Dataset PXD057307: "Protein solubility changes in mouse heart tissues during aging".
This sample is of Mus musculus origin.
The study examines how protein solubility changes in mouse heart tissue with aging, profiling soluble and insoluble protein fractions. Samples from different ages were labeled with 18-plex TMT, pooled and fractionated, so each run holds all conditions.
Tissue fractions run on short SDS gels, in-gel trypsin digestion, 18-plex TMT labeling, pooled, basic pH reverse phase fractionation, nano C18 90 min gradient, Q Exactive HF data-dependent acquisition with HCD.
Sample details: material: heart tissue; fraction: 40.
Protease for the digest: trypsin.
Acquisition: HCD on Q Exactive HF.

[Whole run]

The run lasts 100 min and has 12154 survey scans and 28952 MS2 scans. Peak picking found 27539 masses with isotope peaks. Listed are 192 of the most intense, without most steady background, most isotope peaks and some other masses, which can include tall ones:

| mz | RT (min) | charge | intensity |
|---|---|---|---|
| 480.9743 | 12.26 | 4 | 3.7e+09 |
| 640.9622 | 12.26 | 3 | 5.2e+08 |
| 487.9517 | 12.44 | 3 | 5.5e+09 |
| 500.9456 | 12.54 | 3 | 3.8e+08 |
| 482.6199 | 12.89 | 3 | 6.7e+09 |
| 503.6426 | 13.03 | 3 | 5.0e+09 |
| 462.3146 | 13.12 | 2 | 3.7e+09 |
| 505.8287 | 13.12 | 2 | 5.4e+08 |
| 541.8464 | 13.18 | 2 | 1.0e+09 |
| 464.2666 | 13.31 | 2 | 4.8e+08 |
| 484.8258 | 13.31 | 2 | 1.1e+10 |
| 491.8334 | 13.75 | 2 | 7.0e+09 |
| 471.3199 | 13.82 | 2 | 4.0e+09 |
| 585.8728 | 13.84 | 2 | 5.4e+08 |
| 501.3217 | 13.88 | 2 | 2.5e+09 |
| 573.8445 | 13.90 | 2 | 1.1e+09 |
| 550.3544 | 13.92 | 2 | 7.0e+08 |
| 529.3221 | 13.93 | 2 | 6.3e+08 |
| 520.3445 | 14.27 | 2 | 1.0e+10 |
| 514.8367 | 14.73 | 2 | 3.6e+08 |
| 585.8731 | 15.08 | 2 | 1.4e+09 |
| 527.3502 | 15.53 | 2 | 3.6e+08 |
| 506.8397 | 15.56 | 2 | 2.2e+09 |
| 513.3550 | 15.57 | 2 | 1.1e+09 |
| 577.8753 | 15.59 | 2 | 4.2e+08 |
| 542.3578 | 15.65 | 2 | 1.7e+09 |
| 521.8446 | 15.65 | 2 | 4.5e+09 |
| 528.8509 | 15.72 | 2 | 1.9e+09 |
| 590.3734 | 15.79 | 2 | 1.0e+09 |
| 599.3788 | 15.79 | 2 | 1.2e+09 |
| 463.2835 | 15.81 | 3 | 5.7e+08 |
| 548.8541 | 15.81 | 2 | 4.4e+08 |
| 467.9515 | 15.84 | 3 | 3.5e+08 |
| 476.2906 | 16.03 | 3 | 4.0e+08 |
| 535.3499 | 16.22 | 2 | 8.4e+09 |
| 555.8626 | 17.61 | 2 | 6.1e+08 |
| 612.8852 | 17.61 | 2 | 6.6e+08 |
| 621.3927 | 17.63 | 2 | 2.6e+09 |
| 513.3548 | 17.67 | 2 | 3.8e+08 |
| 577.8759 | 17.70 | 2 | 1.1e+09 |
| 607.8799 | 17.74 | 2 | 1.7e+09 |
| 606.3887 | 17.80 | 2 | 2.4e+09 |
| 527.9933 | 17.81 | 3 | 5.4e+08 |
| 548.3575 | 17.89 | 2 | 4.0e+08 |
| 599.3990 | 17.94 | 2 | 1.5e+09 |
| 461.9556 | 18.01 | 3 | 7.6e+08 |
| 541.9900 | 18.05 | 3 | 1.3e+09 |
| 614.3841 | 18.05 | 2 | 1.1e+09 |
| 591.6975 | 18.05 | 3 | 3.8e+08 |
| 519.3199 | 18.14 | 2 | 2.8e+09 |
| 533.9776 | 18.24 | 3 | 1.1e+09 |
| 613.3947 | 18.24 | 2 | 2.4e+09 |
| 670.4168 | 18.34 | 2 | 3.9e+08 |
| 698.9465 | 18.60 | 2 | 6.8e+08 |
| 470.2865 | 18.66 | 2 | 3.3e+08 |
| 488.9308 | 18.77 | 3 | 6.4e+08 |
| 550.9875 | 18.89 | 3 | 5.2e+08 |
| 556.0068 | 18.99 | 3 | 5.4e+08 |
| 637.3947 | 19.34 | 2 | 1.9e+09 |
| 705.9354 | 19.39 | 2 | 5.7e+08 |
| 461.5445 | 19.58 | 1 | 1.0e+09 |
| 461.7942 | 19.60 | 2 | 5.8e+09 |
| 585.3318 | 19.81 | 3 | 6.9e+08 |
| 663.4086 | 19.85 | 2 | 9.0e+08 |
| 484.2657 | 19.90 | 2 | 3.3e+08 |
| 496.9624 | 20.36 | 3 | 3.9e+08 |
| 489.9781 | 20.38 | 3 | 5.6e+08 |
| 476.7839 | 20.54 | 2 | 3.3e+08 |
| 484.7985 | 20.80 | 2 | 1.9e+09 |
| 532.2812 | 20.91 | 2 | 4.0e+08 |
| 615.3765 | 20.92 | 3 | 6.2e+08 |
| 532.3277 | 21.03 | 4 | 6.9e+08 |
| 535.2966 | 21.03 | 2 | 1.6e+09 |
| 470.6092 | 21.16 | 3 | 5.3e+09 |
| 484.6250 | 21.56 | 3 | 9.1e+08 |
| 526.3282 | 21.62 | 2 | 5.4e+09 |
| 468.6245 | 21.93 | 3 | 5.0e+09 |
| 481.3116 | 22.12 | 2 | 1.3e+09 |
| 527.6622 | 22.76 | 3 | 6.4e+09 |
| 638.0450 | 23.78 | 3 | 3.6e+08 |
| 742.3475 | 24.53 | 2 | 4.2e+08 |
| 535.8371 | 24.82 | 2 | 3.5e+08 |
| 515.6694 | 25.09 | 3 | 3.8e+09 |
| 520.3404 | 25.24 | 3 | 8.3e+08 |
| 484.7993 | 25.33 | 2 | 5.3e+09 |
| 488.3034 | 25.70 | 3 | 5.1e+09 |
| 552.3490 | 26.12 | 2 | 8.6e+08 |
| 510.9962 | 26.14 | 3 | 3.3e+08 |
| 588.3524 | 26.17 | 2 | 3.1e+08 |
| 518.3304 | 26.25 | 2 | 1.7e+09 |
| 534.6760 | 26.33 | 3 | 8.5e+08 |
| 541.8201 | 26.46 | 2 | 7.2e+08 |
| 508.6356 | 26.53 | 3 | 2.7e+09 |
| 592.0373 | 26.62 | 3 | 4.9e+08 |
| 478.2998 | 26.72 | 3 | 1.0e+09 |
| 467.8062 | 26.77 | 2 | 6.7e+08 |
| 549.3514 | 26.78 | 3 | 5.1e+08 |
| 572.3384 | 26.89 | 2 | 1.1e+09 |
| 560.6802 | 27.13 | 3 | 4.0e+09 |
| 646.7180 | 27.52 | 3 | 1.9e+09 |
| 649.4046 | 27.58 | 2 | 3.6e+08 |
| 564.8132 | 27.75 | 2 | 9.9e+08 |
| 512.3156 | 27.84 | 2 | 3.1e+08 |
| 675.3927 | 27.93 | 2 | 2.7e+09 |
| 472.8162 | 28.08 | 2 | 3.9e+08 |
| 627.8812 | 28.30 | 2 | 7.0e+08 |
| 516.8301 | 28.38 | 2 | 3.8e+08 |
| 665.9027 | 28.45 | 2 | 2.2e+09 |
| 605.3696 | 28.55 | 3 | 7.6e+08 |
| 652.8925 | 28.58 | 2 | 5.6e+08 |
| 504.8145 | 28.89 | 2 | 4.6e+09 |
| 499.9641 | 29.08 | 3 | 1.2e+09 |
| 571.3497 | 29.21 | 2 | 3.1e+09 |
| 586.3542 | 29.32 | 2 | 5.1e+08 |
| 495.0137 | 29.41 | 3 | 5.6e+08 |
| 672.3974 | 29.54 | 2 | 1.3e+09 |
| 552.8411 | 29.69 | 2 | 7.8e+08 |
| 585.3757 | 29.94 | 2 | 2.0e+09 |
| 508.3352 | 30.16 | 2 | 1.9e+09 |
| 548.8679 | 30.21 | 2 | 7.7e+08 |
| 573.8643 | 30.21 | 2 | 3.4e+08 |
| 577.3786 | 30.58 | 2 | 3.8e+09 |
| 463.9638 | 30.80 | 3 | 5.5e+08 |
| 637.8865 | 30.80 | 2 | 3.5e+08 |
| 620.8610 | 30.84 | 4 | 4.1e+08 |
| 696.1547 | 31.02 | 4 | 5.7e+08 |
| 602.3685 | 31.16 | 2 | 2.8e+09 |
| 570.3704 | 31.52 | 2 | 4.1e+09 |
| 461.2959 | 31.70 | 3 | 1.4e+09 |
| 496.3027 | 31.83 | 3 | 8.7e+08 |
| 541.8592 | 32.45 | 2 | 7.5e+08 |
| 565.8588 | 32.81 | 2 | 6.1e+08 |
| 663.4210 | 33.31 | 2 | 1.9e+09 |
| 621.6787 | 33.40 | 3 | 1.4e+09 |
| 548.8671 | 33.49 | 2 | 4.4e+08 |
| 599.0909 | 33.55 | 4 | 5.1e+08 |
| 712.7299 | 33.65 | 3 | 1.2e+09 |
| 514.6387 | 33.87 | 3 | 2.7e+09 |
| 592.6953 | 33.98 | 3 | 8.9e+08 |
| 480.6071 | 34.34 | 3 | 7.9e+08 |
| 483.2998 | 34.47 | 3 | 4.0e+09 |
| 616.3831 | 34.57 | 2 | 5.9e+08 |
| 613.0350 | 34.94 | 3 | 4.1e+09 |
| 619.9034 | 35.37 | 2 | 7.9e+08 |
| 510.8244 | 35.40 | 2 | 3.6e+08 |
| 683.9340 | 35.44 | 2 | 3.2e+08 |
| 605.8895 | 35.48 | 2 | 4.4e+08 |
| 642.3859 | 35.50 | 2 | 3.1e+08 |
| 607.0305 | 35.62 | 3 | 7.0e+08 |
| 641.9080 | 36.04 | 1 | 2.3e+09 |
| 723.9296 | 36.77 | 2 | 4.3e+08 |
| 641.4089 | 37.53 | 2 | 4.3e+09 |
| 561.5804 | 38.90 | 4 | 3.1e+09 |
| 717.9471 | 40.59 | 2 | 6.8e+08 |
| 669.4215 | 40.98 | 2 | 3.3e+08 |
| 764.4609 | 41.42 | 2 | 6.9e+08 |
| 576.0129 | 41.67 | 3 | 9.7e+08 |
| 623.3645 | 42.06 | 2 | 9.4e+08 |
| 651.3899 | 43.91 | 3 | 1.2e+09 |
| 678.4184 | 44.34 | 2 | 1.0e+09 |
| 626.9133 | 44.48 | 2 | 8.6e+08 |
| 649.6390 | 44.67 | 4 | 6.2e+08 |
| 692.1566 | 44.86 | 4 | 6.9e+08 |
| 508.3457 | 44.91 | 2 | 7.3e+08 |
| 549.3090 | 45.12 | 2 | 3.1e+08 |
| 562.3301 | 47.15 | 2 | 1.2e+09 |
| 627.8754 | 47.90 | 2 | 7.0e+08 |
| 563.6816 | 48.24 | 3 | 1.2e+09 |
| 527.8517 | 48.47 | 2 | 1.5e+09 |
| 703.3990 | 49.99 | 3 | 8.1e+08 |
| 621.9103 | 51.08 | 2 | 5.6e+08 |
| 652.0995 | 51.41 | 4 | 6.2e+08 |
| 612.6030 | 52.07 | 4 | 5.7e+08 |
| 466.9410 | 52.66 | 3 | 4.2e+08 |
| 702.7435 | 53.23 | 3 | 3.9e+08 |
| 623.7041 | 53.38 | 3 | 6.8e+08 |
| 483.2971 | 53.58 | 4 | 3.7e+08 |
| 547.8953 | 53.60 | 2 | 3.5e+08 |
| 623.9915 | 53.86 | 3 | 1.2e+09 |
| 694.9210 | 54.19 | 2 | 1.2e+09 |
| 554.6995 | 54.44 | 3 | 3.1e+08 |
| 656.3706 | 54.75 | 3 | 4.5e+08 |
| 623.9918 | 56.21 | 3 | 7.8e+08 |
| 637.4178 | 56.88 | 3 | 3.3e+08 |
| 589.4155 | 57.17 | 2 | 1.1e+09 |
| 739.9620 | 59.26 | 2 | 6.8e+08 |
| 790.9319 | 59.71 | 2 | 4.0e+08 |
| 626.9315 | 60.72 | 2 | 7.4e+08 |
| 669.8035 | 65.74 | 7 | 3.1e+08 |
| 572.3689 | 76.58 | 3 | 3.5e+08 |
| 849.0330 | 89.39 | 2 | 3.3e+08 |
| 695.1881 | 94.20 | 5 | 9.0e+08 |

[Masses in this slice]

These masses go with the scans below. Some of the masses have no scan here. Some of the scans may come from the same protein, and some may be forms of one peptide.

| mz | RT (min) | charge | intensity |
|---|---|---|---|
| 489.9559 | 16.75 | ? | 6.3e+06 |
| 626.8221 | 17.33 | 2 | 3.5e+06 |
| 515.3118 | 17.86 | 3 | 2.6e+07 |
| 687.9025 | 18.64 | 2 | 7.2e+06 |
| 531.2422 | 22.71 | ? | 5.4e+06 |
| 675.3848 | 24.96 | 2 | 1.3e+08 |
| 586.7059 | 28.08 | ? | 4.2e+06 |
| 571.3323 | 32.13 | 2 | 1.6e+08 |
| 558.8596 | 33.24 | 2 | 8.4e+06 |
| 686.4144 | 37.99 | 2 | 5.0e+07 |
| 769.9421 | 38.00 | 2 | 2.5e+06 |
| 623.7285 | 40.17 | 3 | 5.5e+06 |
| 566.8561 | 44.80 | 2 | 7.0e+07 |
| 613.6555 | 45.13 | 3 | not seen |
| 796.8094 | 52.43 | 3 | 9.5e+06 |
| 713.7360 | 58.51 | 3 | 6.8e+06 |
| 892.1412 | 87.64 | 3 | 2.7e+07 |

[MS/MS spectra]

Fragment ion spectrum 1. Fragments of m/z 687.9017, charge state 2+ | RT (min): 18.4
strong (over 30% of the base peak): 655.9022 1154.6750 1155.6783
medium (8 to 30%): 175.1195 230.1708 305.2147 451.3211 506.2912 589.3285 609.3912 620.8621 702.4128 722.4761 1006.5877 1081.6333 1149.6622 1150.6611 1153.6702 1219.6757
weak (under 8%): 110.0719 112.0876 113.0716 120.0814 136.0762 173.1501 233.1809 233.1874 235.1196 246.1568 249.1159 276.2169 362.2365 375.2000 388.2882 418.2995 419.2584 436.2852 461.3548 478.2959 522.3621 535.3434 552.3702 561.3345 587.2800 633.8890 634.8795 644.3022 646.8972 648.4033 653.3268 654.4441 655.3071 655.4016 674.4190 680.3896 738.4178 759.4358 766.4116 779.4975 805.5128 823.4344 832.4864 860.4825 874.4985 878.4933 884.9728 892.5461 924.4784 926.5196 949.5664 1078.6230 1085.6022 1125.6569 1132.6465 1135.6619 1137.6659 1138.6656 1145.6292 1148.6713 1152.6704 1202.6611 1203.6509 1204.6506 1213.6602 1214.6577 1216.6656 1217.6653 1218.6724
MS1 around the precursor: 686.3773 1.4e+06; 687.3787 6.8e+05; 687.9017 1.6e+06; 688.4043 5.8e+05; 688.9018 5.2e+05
Proposed peptides:
- [+304.2071]-GGSM[+15.9949]LGTK[+304.2071] | almost certain, 99%
From: ATP-dependent 6-phosphofructokinase, liver type (Pfkl, P12382)
Peak identities: tag ion at 305.2147 | b1+ at 362.2365 | b2+ at 419.2584 | y1+ at 451.3211 | a3+ at 478.2959 | b3+ at 506.2912 | y2-NH3+ at 535.3434 | y2+ at 552.3702 | b4-CH4SO+ at 589.3285 | y3+ at 609.3912 | b4+ at 653.3268 | precursor-CH4SO++ at 655.9022 | b5-CH4SO+ at 702.4128 | y4+ at 722.4761 | a5+ at 738.4178 | b6-CH4SO+ at 759.4358 | b5+ at 766.4116 | y5-CH4SO+ at 805.5128 | b6+ at 823.4344 | b7-CH4SO+ at 860.4825 | y6-CH4SO+ at 892.5461 | b7+ at 924.4784 | y7-CH4SO+ at 949.5664

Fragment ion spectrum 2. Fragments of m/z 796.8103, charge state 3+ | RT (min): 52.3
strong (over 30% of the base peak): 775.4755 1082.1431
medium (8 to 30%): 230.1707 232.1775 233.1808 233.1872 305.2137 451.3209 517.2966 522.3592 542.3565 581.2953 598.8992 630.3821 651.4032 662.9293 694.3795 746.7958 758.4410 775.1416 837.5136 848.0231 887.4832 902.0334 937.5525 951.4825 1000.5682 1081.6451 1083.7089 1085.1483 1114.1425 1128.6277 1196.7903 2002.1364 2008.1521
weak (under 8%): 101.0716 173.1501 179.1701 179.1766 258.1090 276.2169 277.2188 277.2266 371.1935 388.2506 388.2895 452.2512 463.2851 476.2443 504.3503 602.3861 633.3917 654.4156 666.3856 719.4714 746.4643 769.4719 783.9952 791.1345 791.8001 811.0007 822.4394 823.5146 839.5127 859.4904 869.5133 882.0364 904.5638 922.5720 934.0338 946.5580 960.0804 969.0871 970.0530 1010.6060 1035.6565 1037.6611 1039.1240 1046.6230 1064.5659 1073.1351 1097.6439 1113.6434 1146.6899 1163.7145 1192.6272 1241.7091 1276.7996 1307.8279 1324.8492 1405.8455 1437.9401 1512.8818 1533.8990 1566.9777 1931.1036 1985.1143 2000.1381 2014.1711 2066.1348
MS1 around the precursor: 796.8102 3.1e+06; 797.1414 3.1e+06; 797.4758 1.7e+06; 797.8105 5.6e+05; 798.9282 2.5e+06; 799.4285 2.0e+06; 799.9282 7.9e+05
Proposed peptides:
- [+304.2071]-M[+15.9949]ELQEIQLK[+304.2071]EAK[+304.2071] | about even, 50%
- [+304.2071]-M[+15.9949]EIQEIQLK[+304.2071]EAK[+304.2071] | about even, 50%
I/L variants: identical fragment masses.
From: Tropomyosin alpha-1 chain (Tpm1, P58771) (or a close relative)
Peak identities for the first candidate: imm Q at 101.0716 | tag ion at 305.2137 | int. ELQ at 371.1935 | y1+ at 451.3209 | b1+ at 452.2512 | y2-H2O+ at 504.3503 | b2-CH4SO+ at 517.2966 | y2+ at 522.3592 | y4++ at 542.3565 | b2+ at 581.2953 | y5++ at 598.8992 | b3-CH4SO+ at 630.3821 | y3-H2O+ at 633.3917 | y3+ at 651.4032 | y6-NH3++ at 654.4156 | y6++ at 662.9293 | a3+ at 666.3856 | b3+ at 694.3795 | y7++ at 719.4714 | b4-CH4SO+ at 758.4410 | y8-NH3++ at 775.4755 | y8++ at 783.9952 | precursor-NH3+++ at 791.1345 | b4+ at 822.4394 | y9-NH3++ at 839.5127 | y9++ at 848.0231 | b9++ at 869.5133 | b5-CH4SO+ at 887.4832 | y10++ at 904.5638 | b10++ at 934.0338 | b5+ at 951.4825 | y11-H2O++ at 960.0804 | y11++ at 969.0871 | b6-CH4SO+ at 1000.5682 | b6+ at 1064.5659 | y4+ at 1083.7089 | b7-CH4SO+ at 1128.6277 | b7+ at 1192.6272 | y5+ at 1196.7903 | b8-CH4SO+ at 1241.7091 | y6-NH3+ at 1307.8279 | y6+ at 1324.8492 | y7+ at 1437.9401 | y8+ at 1566.9777

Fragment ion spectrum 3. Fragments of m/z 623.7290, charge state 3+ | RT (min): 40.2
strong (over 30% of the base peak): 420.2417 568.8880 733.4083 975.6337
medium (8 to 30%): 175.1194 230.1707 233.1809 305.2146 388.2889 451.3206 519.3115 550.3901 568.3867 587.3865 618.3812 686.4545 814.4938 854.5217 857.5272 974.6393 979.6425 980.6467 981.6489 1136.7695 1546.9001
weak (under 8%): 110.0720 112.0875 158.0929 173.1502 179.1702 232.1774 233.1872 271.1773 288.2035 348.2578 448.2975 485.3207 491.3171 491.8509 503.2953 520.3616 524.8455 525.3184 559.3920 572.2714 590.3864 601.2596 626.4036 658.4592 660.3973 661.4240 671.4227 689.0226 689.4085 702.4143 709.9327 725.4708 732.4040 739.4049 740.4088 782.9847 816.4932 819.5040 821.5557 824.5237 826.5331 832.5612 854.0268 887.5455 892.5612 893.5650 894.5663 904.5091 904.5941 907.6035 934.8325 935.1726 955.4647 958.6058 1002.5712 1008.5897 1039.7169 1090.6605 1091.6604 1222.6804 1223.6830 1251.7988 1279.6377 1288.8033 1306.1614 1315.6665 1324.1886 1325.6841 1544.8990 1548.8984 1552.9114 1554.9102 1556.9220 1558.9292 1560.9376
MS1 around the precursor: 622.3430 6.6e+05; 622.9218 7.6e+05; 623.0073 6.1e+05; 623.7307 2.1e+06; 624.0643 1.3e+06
Proposed peptides:
- [+304.2071]-DVVDPGK[+304.2071]VK[+304.2071] | almost certain, 99%
From: Filamin-C (Flnc, Q8VHX6)
Peak identities: tag ion at 305.2146 | b1+ at 420.2417 | y1+ at 451.3206 | a2+ at 491.3171 | y3++ at 491.8509 | b2+ at 519.3115 | y4++ at 520.3616 | y2+ at 550.3901 | y5++ at 568.8880 | int. PGK[+304.2071] at 587.3865 | a3+ at 590.3864 | b3+ at 618.3812 | y6++ at 626.4036 | b7++ at 660.3973 | int. PGK[+304.2071]V at 686.4545 | int. DPGK[+304.2071] at 702.4143 | b8++ at 709.9327 | y8++ at 725.4708 | b4+ at 733.4083 | y4+ at 1039.7169 | y5+ at 1136.7695 | y6+ at 1251.7988

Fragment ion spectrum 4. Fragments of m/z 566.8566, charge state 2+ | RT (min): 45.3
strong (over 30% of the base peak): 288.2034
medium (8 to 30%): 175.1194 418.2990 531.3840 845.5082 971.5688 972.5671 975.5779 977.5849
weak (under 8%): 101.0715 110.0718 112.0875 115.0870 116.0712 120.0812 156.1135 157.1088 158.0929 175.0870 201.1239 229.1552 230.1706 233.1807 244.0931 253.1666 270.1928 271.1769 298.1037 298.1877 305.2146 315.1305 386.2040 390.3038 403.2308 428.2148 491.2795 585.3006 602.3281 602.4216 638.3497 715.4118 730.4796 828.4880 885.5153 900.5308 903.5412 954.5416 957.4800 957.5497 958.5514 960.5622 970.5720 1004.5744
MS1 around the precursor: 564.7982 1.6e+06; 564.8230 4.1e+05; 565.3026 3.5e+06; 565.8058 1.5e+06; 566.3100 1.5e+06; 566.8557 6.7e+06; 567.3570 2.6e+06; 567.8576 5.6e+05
Proposed peptides:
- [+304.2071]-LLAQDIR | almost certain, 99%
From: Epoxide hydrolase 1 (Ephx1, Q9D379)
Peak identities: imm Q at 101.0715 | imm R-NH3 at 112.0875 | y1-H2O+ at 157.1088 | y1-NH3+ at 158.0929 | y1+ at 175.1194 | int. QD at 244.0931 | y2-H2O+ at 270.1928 | y2-NH3+ at 271.1769 | y2+ at 288.2034 | tag ion at 305.2146 | int. AQD at 315.1305 | y3-NH3+ at 386.2040 | a1+ at 390.3038 | y3+ at 403.2308 | b1+ at 418.2990 | int. LAQD at 428.2148 | b2+ at 531.3840 | y5-NH3+ at 585.3006 | y5+ at 602.3281 | b3+ at 602.4216 | y6+ at 715.4118 | b4+ at 730.4796 | b5-NH3+ at 828.4880 | b5+ at 845.5082

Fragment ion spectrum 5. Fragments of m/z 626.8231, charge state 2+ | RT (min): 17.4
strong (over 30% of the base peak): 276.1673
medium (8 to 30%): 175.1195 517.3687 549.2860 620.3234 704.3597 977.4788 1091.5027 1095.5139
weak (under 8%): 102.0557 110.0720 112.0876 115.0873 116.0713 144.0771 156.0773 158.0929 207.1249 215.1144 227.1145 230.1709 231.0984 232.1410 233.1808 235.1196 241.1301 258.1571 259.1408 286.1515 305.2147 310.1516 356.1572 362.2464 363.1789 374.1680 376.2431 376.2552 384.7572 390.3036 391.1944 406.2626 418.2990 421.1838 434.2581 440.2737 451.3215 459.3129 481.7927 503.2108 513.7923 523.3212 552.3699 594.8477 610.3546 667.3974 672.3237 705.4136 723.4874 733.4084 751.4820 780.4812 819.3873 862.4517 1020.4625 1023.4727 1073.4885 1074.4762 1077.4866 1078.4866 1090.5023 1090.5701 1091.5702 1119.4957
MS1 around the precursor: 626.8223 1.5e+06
Proposed peptides:
- [+304.2071]-EDALEDTR | almost certain, 99%
From: Clusterin (Clu, Q06890)
Peak identities: imm E at 102.0557 | imm R-NH3 at 112.0876 | y1-NH3+ at 158.0929 | y1+ at 175.1195 | y2-H2O+ at 258.1571 | y2-NH3+ at 259.1408 | y2+ at 276.1673 | tag ion at 305.2147 | y3-NH3+ at 374.1680 | y3+ at 391.1944 | a1+ at 406.2626 | b1+ at 434.2581 | y4-NH3+ at 503.2108 | b2+ at 549.2860 | b3+ at 620.3234 | y6+ at 704.3597 | a4+ at 705.4136 | b4+ at 733.4084 | y7+ at 819.3873 | b5+ at 862.4517 | b6+ at 977.4788

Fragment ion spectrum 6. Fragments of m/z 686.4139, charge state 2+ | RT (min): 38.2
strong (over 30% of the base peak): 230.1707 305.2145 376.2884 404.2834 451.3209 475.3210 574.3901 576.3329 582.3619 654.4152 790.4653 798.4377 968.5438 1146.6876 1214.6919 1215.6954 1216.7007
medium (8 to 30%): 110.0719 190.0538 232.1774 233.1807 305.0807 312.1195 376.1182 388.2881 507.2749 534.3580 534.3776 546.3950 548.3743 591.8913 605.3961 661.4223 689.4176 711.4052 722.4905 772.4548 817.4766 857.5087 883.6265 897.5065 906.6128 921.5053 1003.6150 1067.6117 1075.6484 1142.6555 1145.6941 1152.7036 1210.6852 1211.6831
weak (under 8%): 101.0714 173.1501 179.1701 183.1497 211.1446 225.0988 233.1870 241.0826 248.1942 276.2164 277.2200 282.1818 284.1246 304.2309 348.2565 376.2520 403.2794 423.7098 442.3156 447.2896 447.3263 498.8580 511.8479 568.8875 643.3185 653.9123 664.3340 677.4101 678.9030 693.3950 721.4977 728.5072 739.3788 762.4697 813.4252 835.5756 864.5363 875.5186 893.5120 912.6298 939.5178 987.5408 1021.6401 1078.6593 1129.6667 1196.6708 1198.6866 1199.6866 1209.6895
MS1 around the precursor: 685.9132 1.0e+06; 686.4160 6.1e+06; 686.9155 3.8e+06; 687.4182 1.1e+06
Proposed peptides:
- [+304.2071]-VAVSEMK[+304.2071] | almost certain, 99%
From: Cytoplasmic aconitate hydratase (Aco1, P28271)
Peak identities: tag ion at 305.2145 | a1+ at 376.2884 | b1+ at 404.2834 | a2+ at 447.3263 | y1+ at 451.3209 | b2+ at 475.3210 | a3+ at 546.3950 | b3+ at 574.3901 | y2+ at 582.3619 | b4+ at 661.4223 | precursor-H2O++ at 677.4101 | y3-H2O+ at 693.3950 | y3+ at 711.4052 | a5+ at 762.4697 | b5-H2O+ at 772.4548 | b5+ at 790.4653 | y4+ at 798.4377 | a6+ at 893.5120 | y5+ at 897.5065 | b6+ at 921.5053 | y6+ at 968.5438

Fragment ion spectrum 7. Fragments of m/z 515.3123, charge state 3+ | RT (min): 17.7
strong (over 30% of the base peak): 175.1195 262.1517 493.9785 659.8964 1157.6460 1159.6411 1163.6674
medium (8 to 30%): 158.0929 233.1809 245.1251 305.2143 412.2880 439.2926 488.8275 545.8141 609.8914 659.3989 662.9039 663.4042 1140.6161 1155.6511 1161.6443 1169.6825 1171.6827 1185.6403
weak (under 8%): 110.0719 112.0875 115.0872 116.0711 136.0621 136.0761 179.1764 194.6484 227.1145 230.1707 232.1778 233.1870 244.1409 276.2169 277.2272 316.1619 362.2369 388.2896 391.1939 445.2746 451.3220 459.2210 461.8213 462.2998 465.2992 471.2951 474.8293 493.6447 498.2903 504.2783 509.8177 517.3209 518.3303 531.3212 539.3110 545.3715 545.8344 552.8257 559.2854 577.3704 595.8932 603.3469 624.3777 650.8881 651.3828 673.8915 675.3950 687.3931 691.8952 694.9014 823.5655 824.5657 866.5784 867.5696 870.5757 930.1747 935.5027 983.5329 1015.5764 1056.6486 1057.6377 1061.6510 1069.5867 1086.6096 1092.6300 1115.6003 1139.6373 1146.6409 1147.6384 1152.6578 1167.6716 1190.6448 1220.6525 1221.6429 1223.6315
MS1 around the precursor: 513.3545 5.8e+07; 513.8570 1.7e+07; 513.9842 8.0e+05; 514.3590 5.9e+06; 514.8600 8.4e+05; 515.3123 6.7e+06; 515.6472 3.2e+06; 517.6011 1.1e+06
Proposed peptides:
- [+304.2071]-GM[+15.9949]K[+304.2071]VIESR | almost certain, 99%
From: Tropomyosin alpha-1 chain (Tpm1, P58771)
Peak identities: imm R-NH3 at 112.0875 | y1-NH3+ at 158.0929 | y1+ at 175.1195 | y2-H2O+ at 244.1409 | y2-NH3+ at 245.1251 | y2+ at 262.1517 | tag ion at 305.2143 | b1+ at 362.2369 | y3+ at 391.1939 | b2-CH4SO+ at 445.2746 | b3++ at 471.2951 | precursor-CH4SO+++ at 493.9785 | y4+ at 504.2783 | y6-NH3++ at 509.8177 | y6++ at 518.3303 | b5++ at 577.3704 | y5+ at 603.3469

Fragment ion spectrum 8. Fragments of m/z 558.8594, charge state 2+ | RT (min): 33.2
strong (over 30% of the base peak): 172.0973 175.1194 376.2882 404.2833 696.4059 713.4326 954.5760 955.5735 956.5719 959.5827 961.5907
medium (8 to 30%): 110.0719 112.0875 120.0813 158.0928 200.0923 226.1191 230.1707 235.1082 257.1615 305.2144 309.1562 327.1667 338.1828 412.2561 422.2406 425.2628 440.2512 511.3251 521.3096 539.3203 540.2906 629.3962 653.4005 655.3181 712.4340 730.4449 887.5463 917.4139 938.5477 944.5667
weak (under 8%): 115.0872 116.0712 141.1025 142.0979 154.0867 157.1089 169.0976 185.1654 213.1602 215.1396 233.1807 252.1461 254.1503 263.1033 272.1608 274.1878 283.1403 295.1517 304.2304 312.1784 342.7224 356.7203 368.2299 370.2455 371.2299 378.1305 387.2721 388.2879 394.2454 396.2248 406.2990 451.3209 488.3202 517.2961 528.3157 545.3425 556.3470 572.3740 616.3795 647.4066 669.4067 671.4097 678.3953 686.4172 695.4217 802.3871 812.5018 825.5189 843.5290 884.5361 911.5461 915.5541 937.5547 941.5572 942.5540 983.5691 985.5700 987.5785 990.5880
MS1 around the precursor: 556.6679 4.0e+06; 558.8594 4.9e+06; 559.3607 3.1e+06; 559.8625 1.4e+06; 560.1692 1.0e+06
Proposed peptides:
- [+304.2071]-VPAGTLVR | almost certain, 99%
From: Prostaglandin F2 receptor negative regulator (Ptgfrn, Q9WV91)
Peak identities: imm R-NH3 at 112.0875 | y1-H2O+ at 157.1089 | y1-NH3+ at 158.0928 | y1+ at 175.1194 | int. PAG at 226.1191 | int. GTL-H2O at 254.1503 | y2-NH3+ at 257.1615 | int. GTL at 272.1608 | y2+ at 274.1878 | tag ion at 305.2144 | int. PAGT at 327.1667 | y3-NH3+ at 370.2455 | int. GTLV at 371.2299 | a1+ at 376.2882 | y3+ at 387.2721 | b1+ at 404.2833 | int. PAGTL at 440.2512 | y4+ at 488.3202 | y5-NH3+ at 528.3157 | int. PAGTLV at 539.3203 | y5+ at 545.3425 | b3+ at 572.3740 | y6+ at 616.3795 | b4+ at 629.3962 | y7-H2O+ at 695.4217 | y7-NH3+ at 696.4059 | b5-H2O+ at 712.4340 | y7+ at 713.4326 | b5+ at 730.4449 | b6-H2O+ at 825.5189 | b6+ at 843.5290

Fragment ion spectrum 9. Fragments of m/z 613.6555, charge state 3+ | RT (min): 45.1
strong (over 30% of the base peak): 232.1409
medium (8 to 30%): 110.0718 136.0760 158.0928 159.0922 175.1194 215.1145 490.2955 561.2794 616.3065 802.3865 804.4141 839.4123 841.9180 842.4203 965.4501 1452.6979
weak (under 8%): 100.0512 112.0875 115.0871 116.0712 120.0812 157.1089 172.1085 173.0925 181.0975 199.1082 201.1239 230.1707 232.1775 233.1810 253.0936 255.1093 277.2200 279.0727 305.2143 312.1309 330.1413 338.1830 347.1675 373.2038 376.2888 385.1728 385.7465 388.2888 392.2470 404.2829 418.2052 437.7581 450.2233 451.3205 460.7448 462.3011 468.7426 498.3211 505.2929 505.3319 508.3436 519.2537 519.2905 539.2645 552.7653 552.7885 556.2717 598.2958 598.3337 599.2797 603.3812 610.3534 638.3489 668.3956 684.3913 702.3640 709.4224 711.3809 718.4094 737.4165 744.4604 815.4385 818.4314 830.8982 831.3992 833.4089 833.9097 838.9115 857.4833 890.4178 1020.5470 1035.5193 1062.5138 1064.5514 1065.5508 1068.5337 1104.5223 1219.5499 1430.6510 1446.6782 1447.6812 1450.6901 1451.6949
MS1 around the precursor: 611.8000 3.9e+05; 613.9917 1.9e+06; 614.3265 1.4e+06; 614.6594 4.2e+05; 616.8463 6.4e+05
Proposed peptides:
- [+304.2071]-GGAIDRYWPTADGR | almost certain, 99%
From: Spermine synthase (Sms, P97355)
Peak identities: imm R-NH3 at 112.0875 | imm Y at 136.0760 | y1-H2O+ at 157.1089 | y1-NH3+ at 158.0928 | imm W at 159.0922 | int. TA at 173.0925 | y1+ at 175.1194 | int. PT-H2O at 181.0975 | int. PT at 199.1082 | y2-NH3+ at 215.1145 | y2+ at 232.1409 | tag ion at 305.2143 | y3-NH3+ at 330.1413 | y3+ at 347.1675 | int. PTAD at 385.1728 | y4+ at 418.2052 | b6++ at 437.7581 | a3+ at 462.3011 | b3+ at 490.2955 | y5+ at 519.2537 | b7++ at 519.2905 | y9-NH3++ at 552.7653 | y9++ at 561.2794 | y6-H2O+ at 598.2958 | y6-NH3+ at 599.2797 | b4+ at 603.3812 | y6+ at 616.3065 | b10++ at 711.3809 | b5+ at 718.4094 | y7+ at 802.3865 | b12++ at 804.4141 | b6-NH3+ at 857.4833 | y8+ at 965.4501 | b7-NH3+ at 1020.5470 | y9-NH3+ at 1104.5223 | y10-NH3+ at 1219.5499

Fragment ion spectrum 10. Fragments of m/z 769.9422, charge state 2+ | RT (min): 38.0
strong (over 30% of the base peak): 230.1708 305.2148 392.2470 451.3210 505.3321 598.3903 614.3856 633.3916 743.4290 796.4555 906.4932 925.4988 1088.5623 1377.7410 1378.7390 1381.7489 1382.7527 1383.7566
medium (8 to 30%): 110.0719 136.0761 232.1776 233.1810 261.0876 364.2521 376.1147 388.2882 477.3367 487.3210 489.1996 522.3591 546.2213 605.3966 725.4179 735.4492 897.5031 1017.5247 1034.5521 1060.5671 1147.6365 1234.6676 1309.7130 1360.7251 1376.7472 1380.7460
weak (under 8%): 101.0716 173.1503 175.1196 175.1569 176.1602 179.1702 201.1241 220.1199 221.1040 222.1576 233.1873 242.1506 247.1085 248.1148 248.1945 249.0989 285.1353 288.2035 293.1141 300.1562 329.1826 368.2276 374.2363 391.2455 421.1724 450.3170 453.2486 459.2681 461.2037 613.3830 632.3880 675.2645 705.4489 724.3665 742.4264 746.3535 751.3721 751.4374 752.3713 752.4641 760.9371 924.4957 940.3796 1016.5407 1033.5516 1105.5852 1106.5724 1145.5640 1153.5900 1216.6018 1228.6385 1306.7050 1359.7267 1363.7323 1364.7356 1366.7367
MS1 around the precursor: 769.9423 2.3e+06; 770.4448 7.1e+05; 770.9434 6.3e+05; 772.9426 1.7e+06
Proposed peptides:
- [+304.2071]-SLQYEYK[+304.2071] | almost certain, 99%
From: U5 small nuclear ribonucleoprotein 200 kDa helicase (Snrnp200, Q6P4T2)
Peak identities: imm Q at 101.0716 | imm Y at 136.0761 | int. LQ at 242.1506 | int. YE at 293.1141 | tag ion at 305.2148 | a1+ at 364.2521 | b1+ at 392.2470 | int. QYE at 421.1724 | y1+ at 451.3210 | a2+ at 477.3367 | b2-H2O+ at 487.3210 | b2+ at 505.3321 | a3+ at 605.3966 | y2+ at 614.3856 | b3+ at 633.3916 | y3-H2O+ at 725.4179 | y3+ at 743.4290 | precursor-H2O++ at 760.9371 | b4+ at 796.4555 | a5+ at 897.5031 | y4+ at 906.4932 | b5+ at 925.4988 | y5-H2O+ at 1016.5407 | y5-NH3+ at 1017.5247 | y5+ at 1034.5521 | a6+ at 1060.5671 | b6+ at 1088.5623 | y6+ at 1147.6365

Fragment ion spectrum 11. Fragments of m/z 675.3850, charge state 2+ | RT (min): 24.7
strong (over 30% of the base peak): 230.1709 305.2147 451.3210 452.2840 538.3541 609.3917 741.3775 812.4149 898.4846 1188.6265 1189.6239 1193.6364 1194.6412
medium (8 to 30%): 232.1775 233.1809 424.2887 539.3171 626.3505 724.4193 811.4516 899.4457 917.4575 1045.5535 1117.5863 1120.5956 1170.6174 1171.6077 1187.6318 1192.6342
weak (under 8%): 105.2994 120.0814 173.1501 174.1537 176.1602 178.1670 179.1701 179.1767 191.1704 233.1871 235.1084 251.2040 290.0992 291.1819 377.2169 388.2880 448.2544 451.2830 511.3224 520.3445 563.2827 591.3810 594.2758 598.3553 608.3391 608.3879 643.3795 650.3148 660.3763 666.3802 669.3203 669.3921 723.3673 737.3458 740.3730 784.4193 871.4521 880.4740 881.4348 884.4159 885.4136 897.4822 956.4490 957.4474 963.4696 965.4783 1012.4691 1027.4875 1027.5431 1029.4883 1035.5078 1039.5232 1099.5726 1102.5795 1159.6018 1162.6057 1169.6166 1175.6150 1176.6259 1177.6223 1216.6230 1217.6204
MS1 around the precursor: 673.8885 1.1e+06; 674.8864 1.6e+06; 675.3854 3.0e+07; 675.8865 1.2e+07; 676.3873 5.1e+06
Proposed peptides:
- [+304.2071]-FSSDASK[+304.2071] | almost certain, 99%
From: Filamin-C (Flnc, Q8VHX6)
Peak identities: imm F at 120.0814 | int. SSD at 290.0992 | tag ion at 305.2147 | a1+ at 424.2887 | y1+ at 451.3210 | b1+ at 452.2840 | a2+ at 511.3224 | y2-H2O+ at 520.3445 | y2+ at 538.3541 | b2+ at 539.3171 | y3-H2O+ at 591.3810 | a3+ at 598.3553 | b3-H2O+ at 608.3391 | y3+ at 609.3917 | b3+ at 626.3505 | precursor-H2O++ at 666.3802 | b4-H2O+ at 723.3673 | y4+ at 724.4193 | b4+ at 741.3775 | a5+ at 784.4193 | y5+ at 811.4516 | b5+ at 812.4149 | a6+ at 871.4521 | y6-H2O+ at 880.4740 | b6-H2O+ at 881.4348 | y6+ at 898.4846 | b6+ at 899.4457

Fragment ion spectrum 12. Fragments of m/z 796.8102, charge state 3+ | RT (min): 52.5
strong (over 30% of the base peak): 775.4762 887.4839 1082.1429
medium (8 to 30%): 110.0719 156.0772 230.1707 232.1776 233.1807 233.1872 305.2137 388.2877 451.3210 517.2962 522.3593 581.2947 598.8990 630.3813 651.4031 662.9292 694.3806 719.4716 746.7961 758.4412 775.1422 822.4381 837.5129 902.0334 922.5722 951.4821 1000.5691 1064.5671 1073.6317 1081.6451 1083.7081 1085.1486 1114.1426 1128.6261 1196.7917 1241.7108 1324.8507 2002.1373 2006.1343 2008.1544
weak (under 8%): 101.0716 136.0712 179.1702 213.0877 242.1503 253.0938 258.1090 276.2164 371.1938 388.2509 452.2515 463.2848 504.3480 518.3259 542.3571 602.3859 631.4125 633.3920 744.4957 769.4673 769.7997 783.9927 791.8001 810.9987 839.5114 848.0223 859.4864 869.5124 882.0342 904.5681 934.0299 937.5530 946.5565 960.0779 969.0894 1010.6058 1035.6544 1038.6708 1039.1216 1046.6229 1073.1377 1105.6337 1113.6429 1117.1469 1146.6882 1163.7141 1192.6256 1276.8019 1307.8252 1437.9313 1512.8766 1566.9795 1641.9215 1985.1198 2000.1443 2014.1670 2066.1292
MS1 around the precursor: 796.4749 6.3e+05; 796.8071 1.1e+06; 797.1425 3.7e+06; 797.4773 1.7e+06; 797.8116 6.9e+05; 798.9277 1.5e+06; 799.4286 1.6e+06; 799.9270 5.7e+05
Proposed peptides:
- [+304.2071]-M[+15.9949]ELQEIQLK[+304.2071]EAK[+304.2071] | about even, 50%
- [+304.2071]-M[+15.9949]EIQEIQLK[+304.2071]EAK[+304.2071] | about even, 50%
I/L variants: identical fragment masses.
From: Tropomyosin alpha-1 chain (Tpm1, P58771) (or a close relative)
Peak identities for the first candidate: imm Q at 101.0716 | tag ion at 305.2137 | int. ELQ at 371.1938 | y1+ at 451.3210 | b1+ at 452.2515 | y2-H2O+ at 504.3480 | b2-CH4SO+ at 517.2962 | y2+ at 522.3593 | y4++ at 542.3571 | b2+ at 581.2947 | y5++ at 598.8990 | b3-CH4SO+ at 630.3813 | y3-H2O+ at 633.3920 | y3+ at 651.4031 | y6++ at 662.9292 | b3+ at 694.3806 | y7++ at 719.4716 | b4-CH4SO+ at 758.4412 | y8-NH3++ at 775.4762 | y8++ at 783.9927 | b4+ at 822.4381 | y9-NH3++ at 839.5114 | y9++ at 848.0223 | b9++ at 869.5124 | b5-CH4SO+ at 887.4839 | y10++ at 904.5681 | b10++ at 934.0299 | b5+ at 951.4821 | y11-H2O++ at 960.0779 | y11++ at 969.0894 | b6-CH4SO+ at 1000.5691 | b6+ at 1064.5671 | y4+ at 1083.7081 | b7-CH4SO+ at 1128.6261 | b7+ at 1192.6256 | y5+ at 1196.7917 | b8-CH4SO+ at 1241.7108 | y6-NH3+ at 1307.8252 | y6+ at 1324.8507 | y7+ at 1437.9313 | y8+ at 1566.9795

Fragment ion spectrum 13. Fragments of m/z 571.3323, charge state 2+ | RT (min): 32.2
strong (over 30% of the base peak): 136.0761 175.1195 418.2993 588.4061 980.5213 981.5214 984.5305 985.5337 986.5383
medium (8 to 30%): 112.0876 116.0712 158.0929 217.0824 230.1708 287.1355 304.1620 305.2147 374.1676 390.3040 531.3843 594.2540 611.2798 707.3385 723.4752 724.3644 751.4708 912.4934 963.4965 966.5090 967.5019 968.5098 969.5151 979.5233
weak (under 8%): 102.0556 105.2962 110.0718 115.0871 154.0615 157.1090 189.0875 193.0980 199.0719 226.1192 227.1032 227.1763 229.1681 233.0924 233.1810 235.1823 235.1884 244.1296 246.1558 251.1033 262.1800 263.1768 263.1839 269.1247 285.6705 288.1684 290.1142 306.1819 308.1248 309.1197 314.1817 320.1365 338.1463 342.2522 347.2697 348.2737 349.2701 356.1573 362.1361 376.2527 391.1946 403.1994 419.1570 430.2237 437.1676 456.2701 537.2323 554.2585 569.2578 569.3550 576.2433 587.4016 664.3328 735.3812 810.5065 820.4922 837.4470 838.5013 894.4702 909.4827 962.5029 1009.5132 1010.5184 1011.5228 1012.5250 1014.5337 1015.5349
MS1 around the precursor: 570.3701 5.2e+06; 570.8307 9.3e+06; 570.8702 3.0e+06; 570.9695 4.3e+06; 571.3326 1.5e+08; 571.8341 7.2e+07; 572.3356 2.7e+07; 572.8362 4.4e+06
Proposed peptides:
- [+304.2071]-LIGYSER | almost certain, 99%
From: Acyl-CoA dehydrogenase family member 10 (Acad10, Q8K370)
Peak identities: imm E at 102.0556 | imm R-NH3 at 112.0876 | imm Y at 136.0761 | y1-H2O+ at 157.1090 | y1-NH3+ at 158.0929 | y1+ at 175.1195 | y2-NH3+ at 287.1355 | int. GYS-H2O at 290.1142 | y2+ at 304.1620 | tag ion at 305.2147 | int. GYS at 308.1248 | y3-NH3+ at 374.1676 | a1+ at 390.3040 | y3+ at 391.1946 | b1+ at 418.2993 | int. GYSE at 437.1676 | b2+ at 531.3843 | y4-NH3+ at 537.2323 | y4+ at 554.2585 | b3+ at 588.4061 | y5-NH3+ at 594.2540 | y5+ at 611.2798 | y6-NH3+ at 707.3385 | a4+ at 723.4752 | y6+ at 724.3644 | b4+ at 751.4708 | a5+ at 810.5065 | b5-H2O+ at 820.4922 | b5+ at 838.5013

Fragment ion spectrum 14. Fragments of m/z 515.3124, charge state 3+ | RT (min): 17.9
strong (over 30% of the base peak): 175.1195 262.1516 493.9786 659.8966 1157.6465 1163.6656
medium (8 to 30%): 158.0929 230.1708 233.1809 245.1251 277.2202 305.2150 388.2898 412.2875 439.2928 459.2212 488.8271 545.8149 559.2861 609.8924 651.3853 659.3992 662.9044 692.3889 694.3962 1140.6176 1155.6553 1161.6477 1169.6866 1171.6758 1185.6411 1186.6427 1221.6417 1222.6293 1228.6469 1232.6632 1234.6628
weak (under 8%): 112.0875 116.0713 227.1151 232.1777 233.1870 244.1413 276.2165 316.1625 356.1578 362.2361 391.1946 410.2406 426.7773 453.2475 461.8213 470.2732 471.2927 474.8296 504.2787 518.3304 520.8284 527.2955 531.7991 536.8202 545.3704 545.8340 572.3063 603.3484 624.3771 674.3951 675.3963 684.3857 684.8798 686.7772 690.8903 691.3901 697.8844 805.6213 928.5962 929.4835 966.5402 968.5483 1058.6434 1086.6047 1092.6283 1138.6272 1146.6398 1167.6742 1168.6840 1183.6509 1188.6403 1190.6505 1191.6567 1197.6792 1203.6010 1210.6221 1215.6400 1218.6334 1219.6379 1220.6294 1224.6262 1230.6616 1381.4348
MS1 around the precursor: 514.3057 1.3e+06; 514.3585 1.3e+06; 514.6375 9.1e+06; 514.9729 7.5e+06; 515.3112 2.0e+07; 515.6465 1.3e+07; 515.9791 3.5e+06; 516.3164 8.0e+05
The same precursor as scan 7 and at about the same time. Recurring here: scan 7's b1+, b3++, y1+, y2+, y3+, y4+, y5+ and y6++.
Proposed peptides:
- [+304.2071]-GM[+15.9949]K[+304.2071]VIESR | almost certain, 99%
From: Tropomyosin alpha-1 chain (Tpm1, P58771)
Peak identities: imm R-NH3 at 112.0875 | y1-NH3+ at 158.0929 | y1+ at 175.1195 | y2-H2O+ at 244.1413 | y2-NH3+ at 245.1251 | y2+ at 262.1516 | tag ion at 305.2150 | b1+ at 362.2361 | y3+ at 391.1946 | b3++ at 471.2927 | precursor-CH4SO+++ at 493.9786 | y4+ at 504.2787 | y6++ at 518.3304 | b4++ at 520.8284 | y5+ at 603.3484

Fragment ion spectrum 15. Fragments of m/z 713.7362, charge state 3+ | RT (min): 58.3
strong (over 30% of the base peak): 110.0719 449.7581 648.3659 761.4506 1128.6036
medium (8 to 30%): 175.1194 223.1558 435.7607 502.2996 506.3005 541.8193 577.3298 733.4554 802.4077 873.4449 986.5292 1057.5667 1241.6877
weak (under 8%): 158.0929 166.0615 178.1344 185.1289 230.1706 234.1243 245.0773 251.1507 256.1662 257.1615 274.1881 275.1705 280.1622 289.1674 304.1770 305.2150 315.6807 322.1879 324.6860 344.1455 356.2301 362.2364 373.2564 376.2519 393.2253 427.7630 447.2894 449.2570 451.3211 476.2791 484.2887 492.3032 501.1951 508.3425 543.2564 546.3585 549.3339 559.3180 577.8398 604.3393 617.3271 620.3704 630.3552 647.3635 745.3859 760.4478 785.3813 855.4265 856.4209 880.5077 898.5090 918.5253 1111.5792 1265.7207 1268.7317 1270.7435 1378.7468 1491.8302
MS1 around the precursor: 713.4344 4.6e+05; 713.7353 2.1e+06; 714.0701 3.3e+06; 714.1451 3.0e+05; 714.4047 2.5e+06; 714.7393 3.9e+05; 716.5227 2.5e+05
Proposed peptides:
- [+304.2071]-GNTALHIAALAGQDEVVR | almost certain, 99%
From: Ankyrin-1 (Ank1, Q02357)
Peak identities: imm H at 110.0719 | y1-NH3+ at 158.0929 | y1+ at 175.1194 | int. AL at 185.1289 | int. LH-CO at 223.1558 | int. DE at 245.0773 | int. LH at 251.1507 | int. IAA at 256.1662 | y2-NH3+ at 257.1615 | y2+ at 274.1881 | tag ion at 305.2150 | int. ALH at 322.1879 | int. DEV at 344.1455 | y3-NH3+ at 356.2301 | b1+ at 362.2364 | y3+ at 373.2564 | int. HIAA at 393.2253 | b6++ at 449.7581 | b2+ at 476.2791 | y4-H2O+ at 484.2887 | y4+ at 502.2996 | b7++ at 506.3005 | b8++ at 541.8193 | a3+ at 549.3339 | b3-H2O+ at 559.3180 | b3+ at 577.3298 | y5+ at 617.3271 | a4+ at 620.3704 | b4-H2O+ at 630.3552 | b4+ at 648.3659 | a5+ at 733.4554 | y6+ at 745.3859 | b5+ at 761.4506 | y7-NH3+ at 785.3813 | y7+ at 802.4077 | y8-H2O+ at 855.4265 | y8-NH3+ at 856.4209 | y8+ at 873.4449 | b6+ at 898.5090 | y9+ at 986.5292 | y10+ at 1057.5667 | y11-NH3+ at 1111.5792 | y11+ at 1128.6036 | y12+ at 1241.6877 | y13+ at 1378.7468 | y14+ at 1491.8302

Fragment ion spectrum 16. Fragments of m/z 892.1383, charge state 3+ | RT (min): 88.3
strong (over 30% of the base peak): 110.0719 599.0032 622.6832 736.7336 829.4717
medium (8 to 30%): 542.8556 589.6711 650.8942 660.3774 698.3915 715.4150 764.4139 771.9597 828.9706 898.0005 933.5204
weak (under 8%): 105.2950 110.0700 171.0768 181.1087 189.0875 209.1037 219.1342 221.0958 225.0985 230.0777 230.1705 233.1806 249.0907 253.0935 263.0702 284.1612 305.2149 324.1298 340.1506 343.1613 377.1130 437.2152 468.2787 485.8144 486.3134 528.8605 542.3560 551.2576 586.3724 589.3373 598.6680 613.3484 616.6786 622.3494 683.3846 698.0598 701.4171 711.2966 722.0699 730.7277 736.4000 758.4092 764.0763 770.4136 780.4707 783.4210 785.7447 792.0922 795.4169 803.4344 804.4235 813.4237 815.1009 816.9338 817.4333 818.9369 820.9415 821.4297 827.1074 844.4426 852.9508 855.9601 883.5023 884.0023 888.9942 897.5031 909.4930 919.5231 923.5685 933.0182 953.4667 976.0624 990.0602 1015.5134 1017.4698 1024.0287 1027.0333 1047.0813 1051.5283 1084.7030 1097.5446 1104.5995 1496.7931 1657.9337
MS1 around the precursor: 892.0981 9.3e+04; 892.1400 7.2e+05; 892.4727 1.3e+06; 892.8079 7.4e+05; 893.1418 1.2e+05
Proposed peptides:
- [+304.2071]-YK[+304.2071]AISEELDHALNDM[+15.9949]TSI | almost certain, 99%
From: Tropomyosin alpha-1 chain (Tpm1, P58771)
Peak identities: imm H at 110.0719 | int. TS-H2O at 171.0768 | int. HA-CO at 181.1087 | int. TS at 189.0875 | int. HA at 209.1037 | y2+ at 219.1342 | int. M[+15.9949]T-CO at 221.0958 | int. DH-CO at 225.0985 | int. ND at 230.0777 | int. M[+15.9949]T at 249.0907 | int. DH at 253.0935 | int. DM[+15.9949] at 263.0702 | tag ion at 305.2149 | int. DHA at 324.1298 | int. LND at 343.1613 | int. NDM[+15.9949] at 377.1130 | int. LDHA at 437.2152 | b1+ at 468.2787 | b3++ at 486.3134 | b4++ at 542.8556 | b5++ at 586.3724 | b6++ at 650.8942 | b7++ at 715.4150 | b8++ at 771.9597 | b9++ at 829.4717 | b10-H2O++ at 888.9942 | b10++ at 898.0005 | b11++ at 933.5204 | y9-CH4SO+ at 953.4667 | b12++ at 990.0602 | y9+ at 1017.4698 | b13++ at 1047.0813 | b4+ at 1084.7030 | b14++ at 1104.5995 | b9+ at 1657.9337

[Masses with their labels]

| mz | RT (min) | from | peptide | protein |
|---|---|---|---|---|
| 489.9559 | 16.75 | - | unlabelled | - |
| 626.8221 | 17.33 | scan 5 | [+304.2071]-EDALEDTR | Clu |
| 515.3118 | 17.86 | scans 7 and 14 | [+304.2071]-GM[+15.9949]K[+304.2071]VIESR | Tpm1 |
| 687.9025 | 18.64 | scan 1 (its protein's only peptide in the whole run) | [+304.2071]-GGSM[+15.9949]LGTK[+304.2071] | Pfkl (rests on one peptide) |
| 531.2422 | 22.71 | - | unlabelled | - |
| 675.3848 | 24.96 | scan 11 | [+304.2071]-FSSDASK[+304.2071] | Flnc |
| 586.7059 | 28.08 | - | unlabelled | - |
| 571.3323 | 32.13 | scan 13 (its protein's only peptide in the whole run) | [+304.2071]-LIGYSER | Acad10 (rests on one peptide) |
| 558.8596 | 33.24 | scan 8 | [+304.2071]-VPAGTLVR | Ptgfrn |
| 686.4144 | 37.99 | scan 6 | [+304.2071]-VAVSEMK[+304.2071] | Aco1 |
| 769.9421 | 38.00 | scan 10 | [+304.2071]-SLQYEYK[+304.2071] | Snrnp200 |
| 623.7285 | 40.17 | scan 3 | [+304.2071]-DVVDPGK[+304.2071]VK[+304.2071] | Flnc |
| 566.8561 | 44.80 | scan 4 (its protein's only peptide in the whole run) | [+304.2071]-LLAQDIR | Ephx1 (rests on one peptide) |
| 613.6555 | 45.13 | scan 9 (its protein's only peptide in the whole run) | [+304.2071]-GGAIDRYWPTADGR | Sms (rests on one peptide) |
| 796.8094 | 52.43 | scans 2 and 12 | [+304.2071]-M[+15.9949]ELQEIQLK[+304.2071]EAK[+304.2071] (I or L uncertain) | Tpm1 (or a close relative) |
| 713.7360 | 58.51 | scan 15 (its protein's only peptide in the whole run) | [+304.2071]-GNTALHIAALAGQDEVVR | Ank1 (rests on one peptide) |
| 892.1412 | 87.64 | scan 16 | [+304.2071]-YK[+304.2071]AISEELDHALNDM[+15.9949]TSI | Tpm1 |

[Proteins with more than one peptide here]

- Scans 2, 7, 12, 14 and 16: 3 peptides of Tropomyosin alpha-1 chain (Tpm1, P58771). These scans cover residues 126-133, 141-152 and 267-284 of its 284 residues. 1 of the peptides could also come from a close relative.
- Scans 3 and 11: 2 peptides of Filamin-C (Flnc, Q8VHX6). These scans cover residues 1440-1448 and 2632-2638 of its 2726 residues.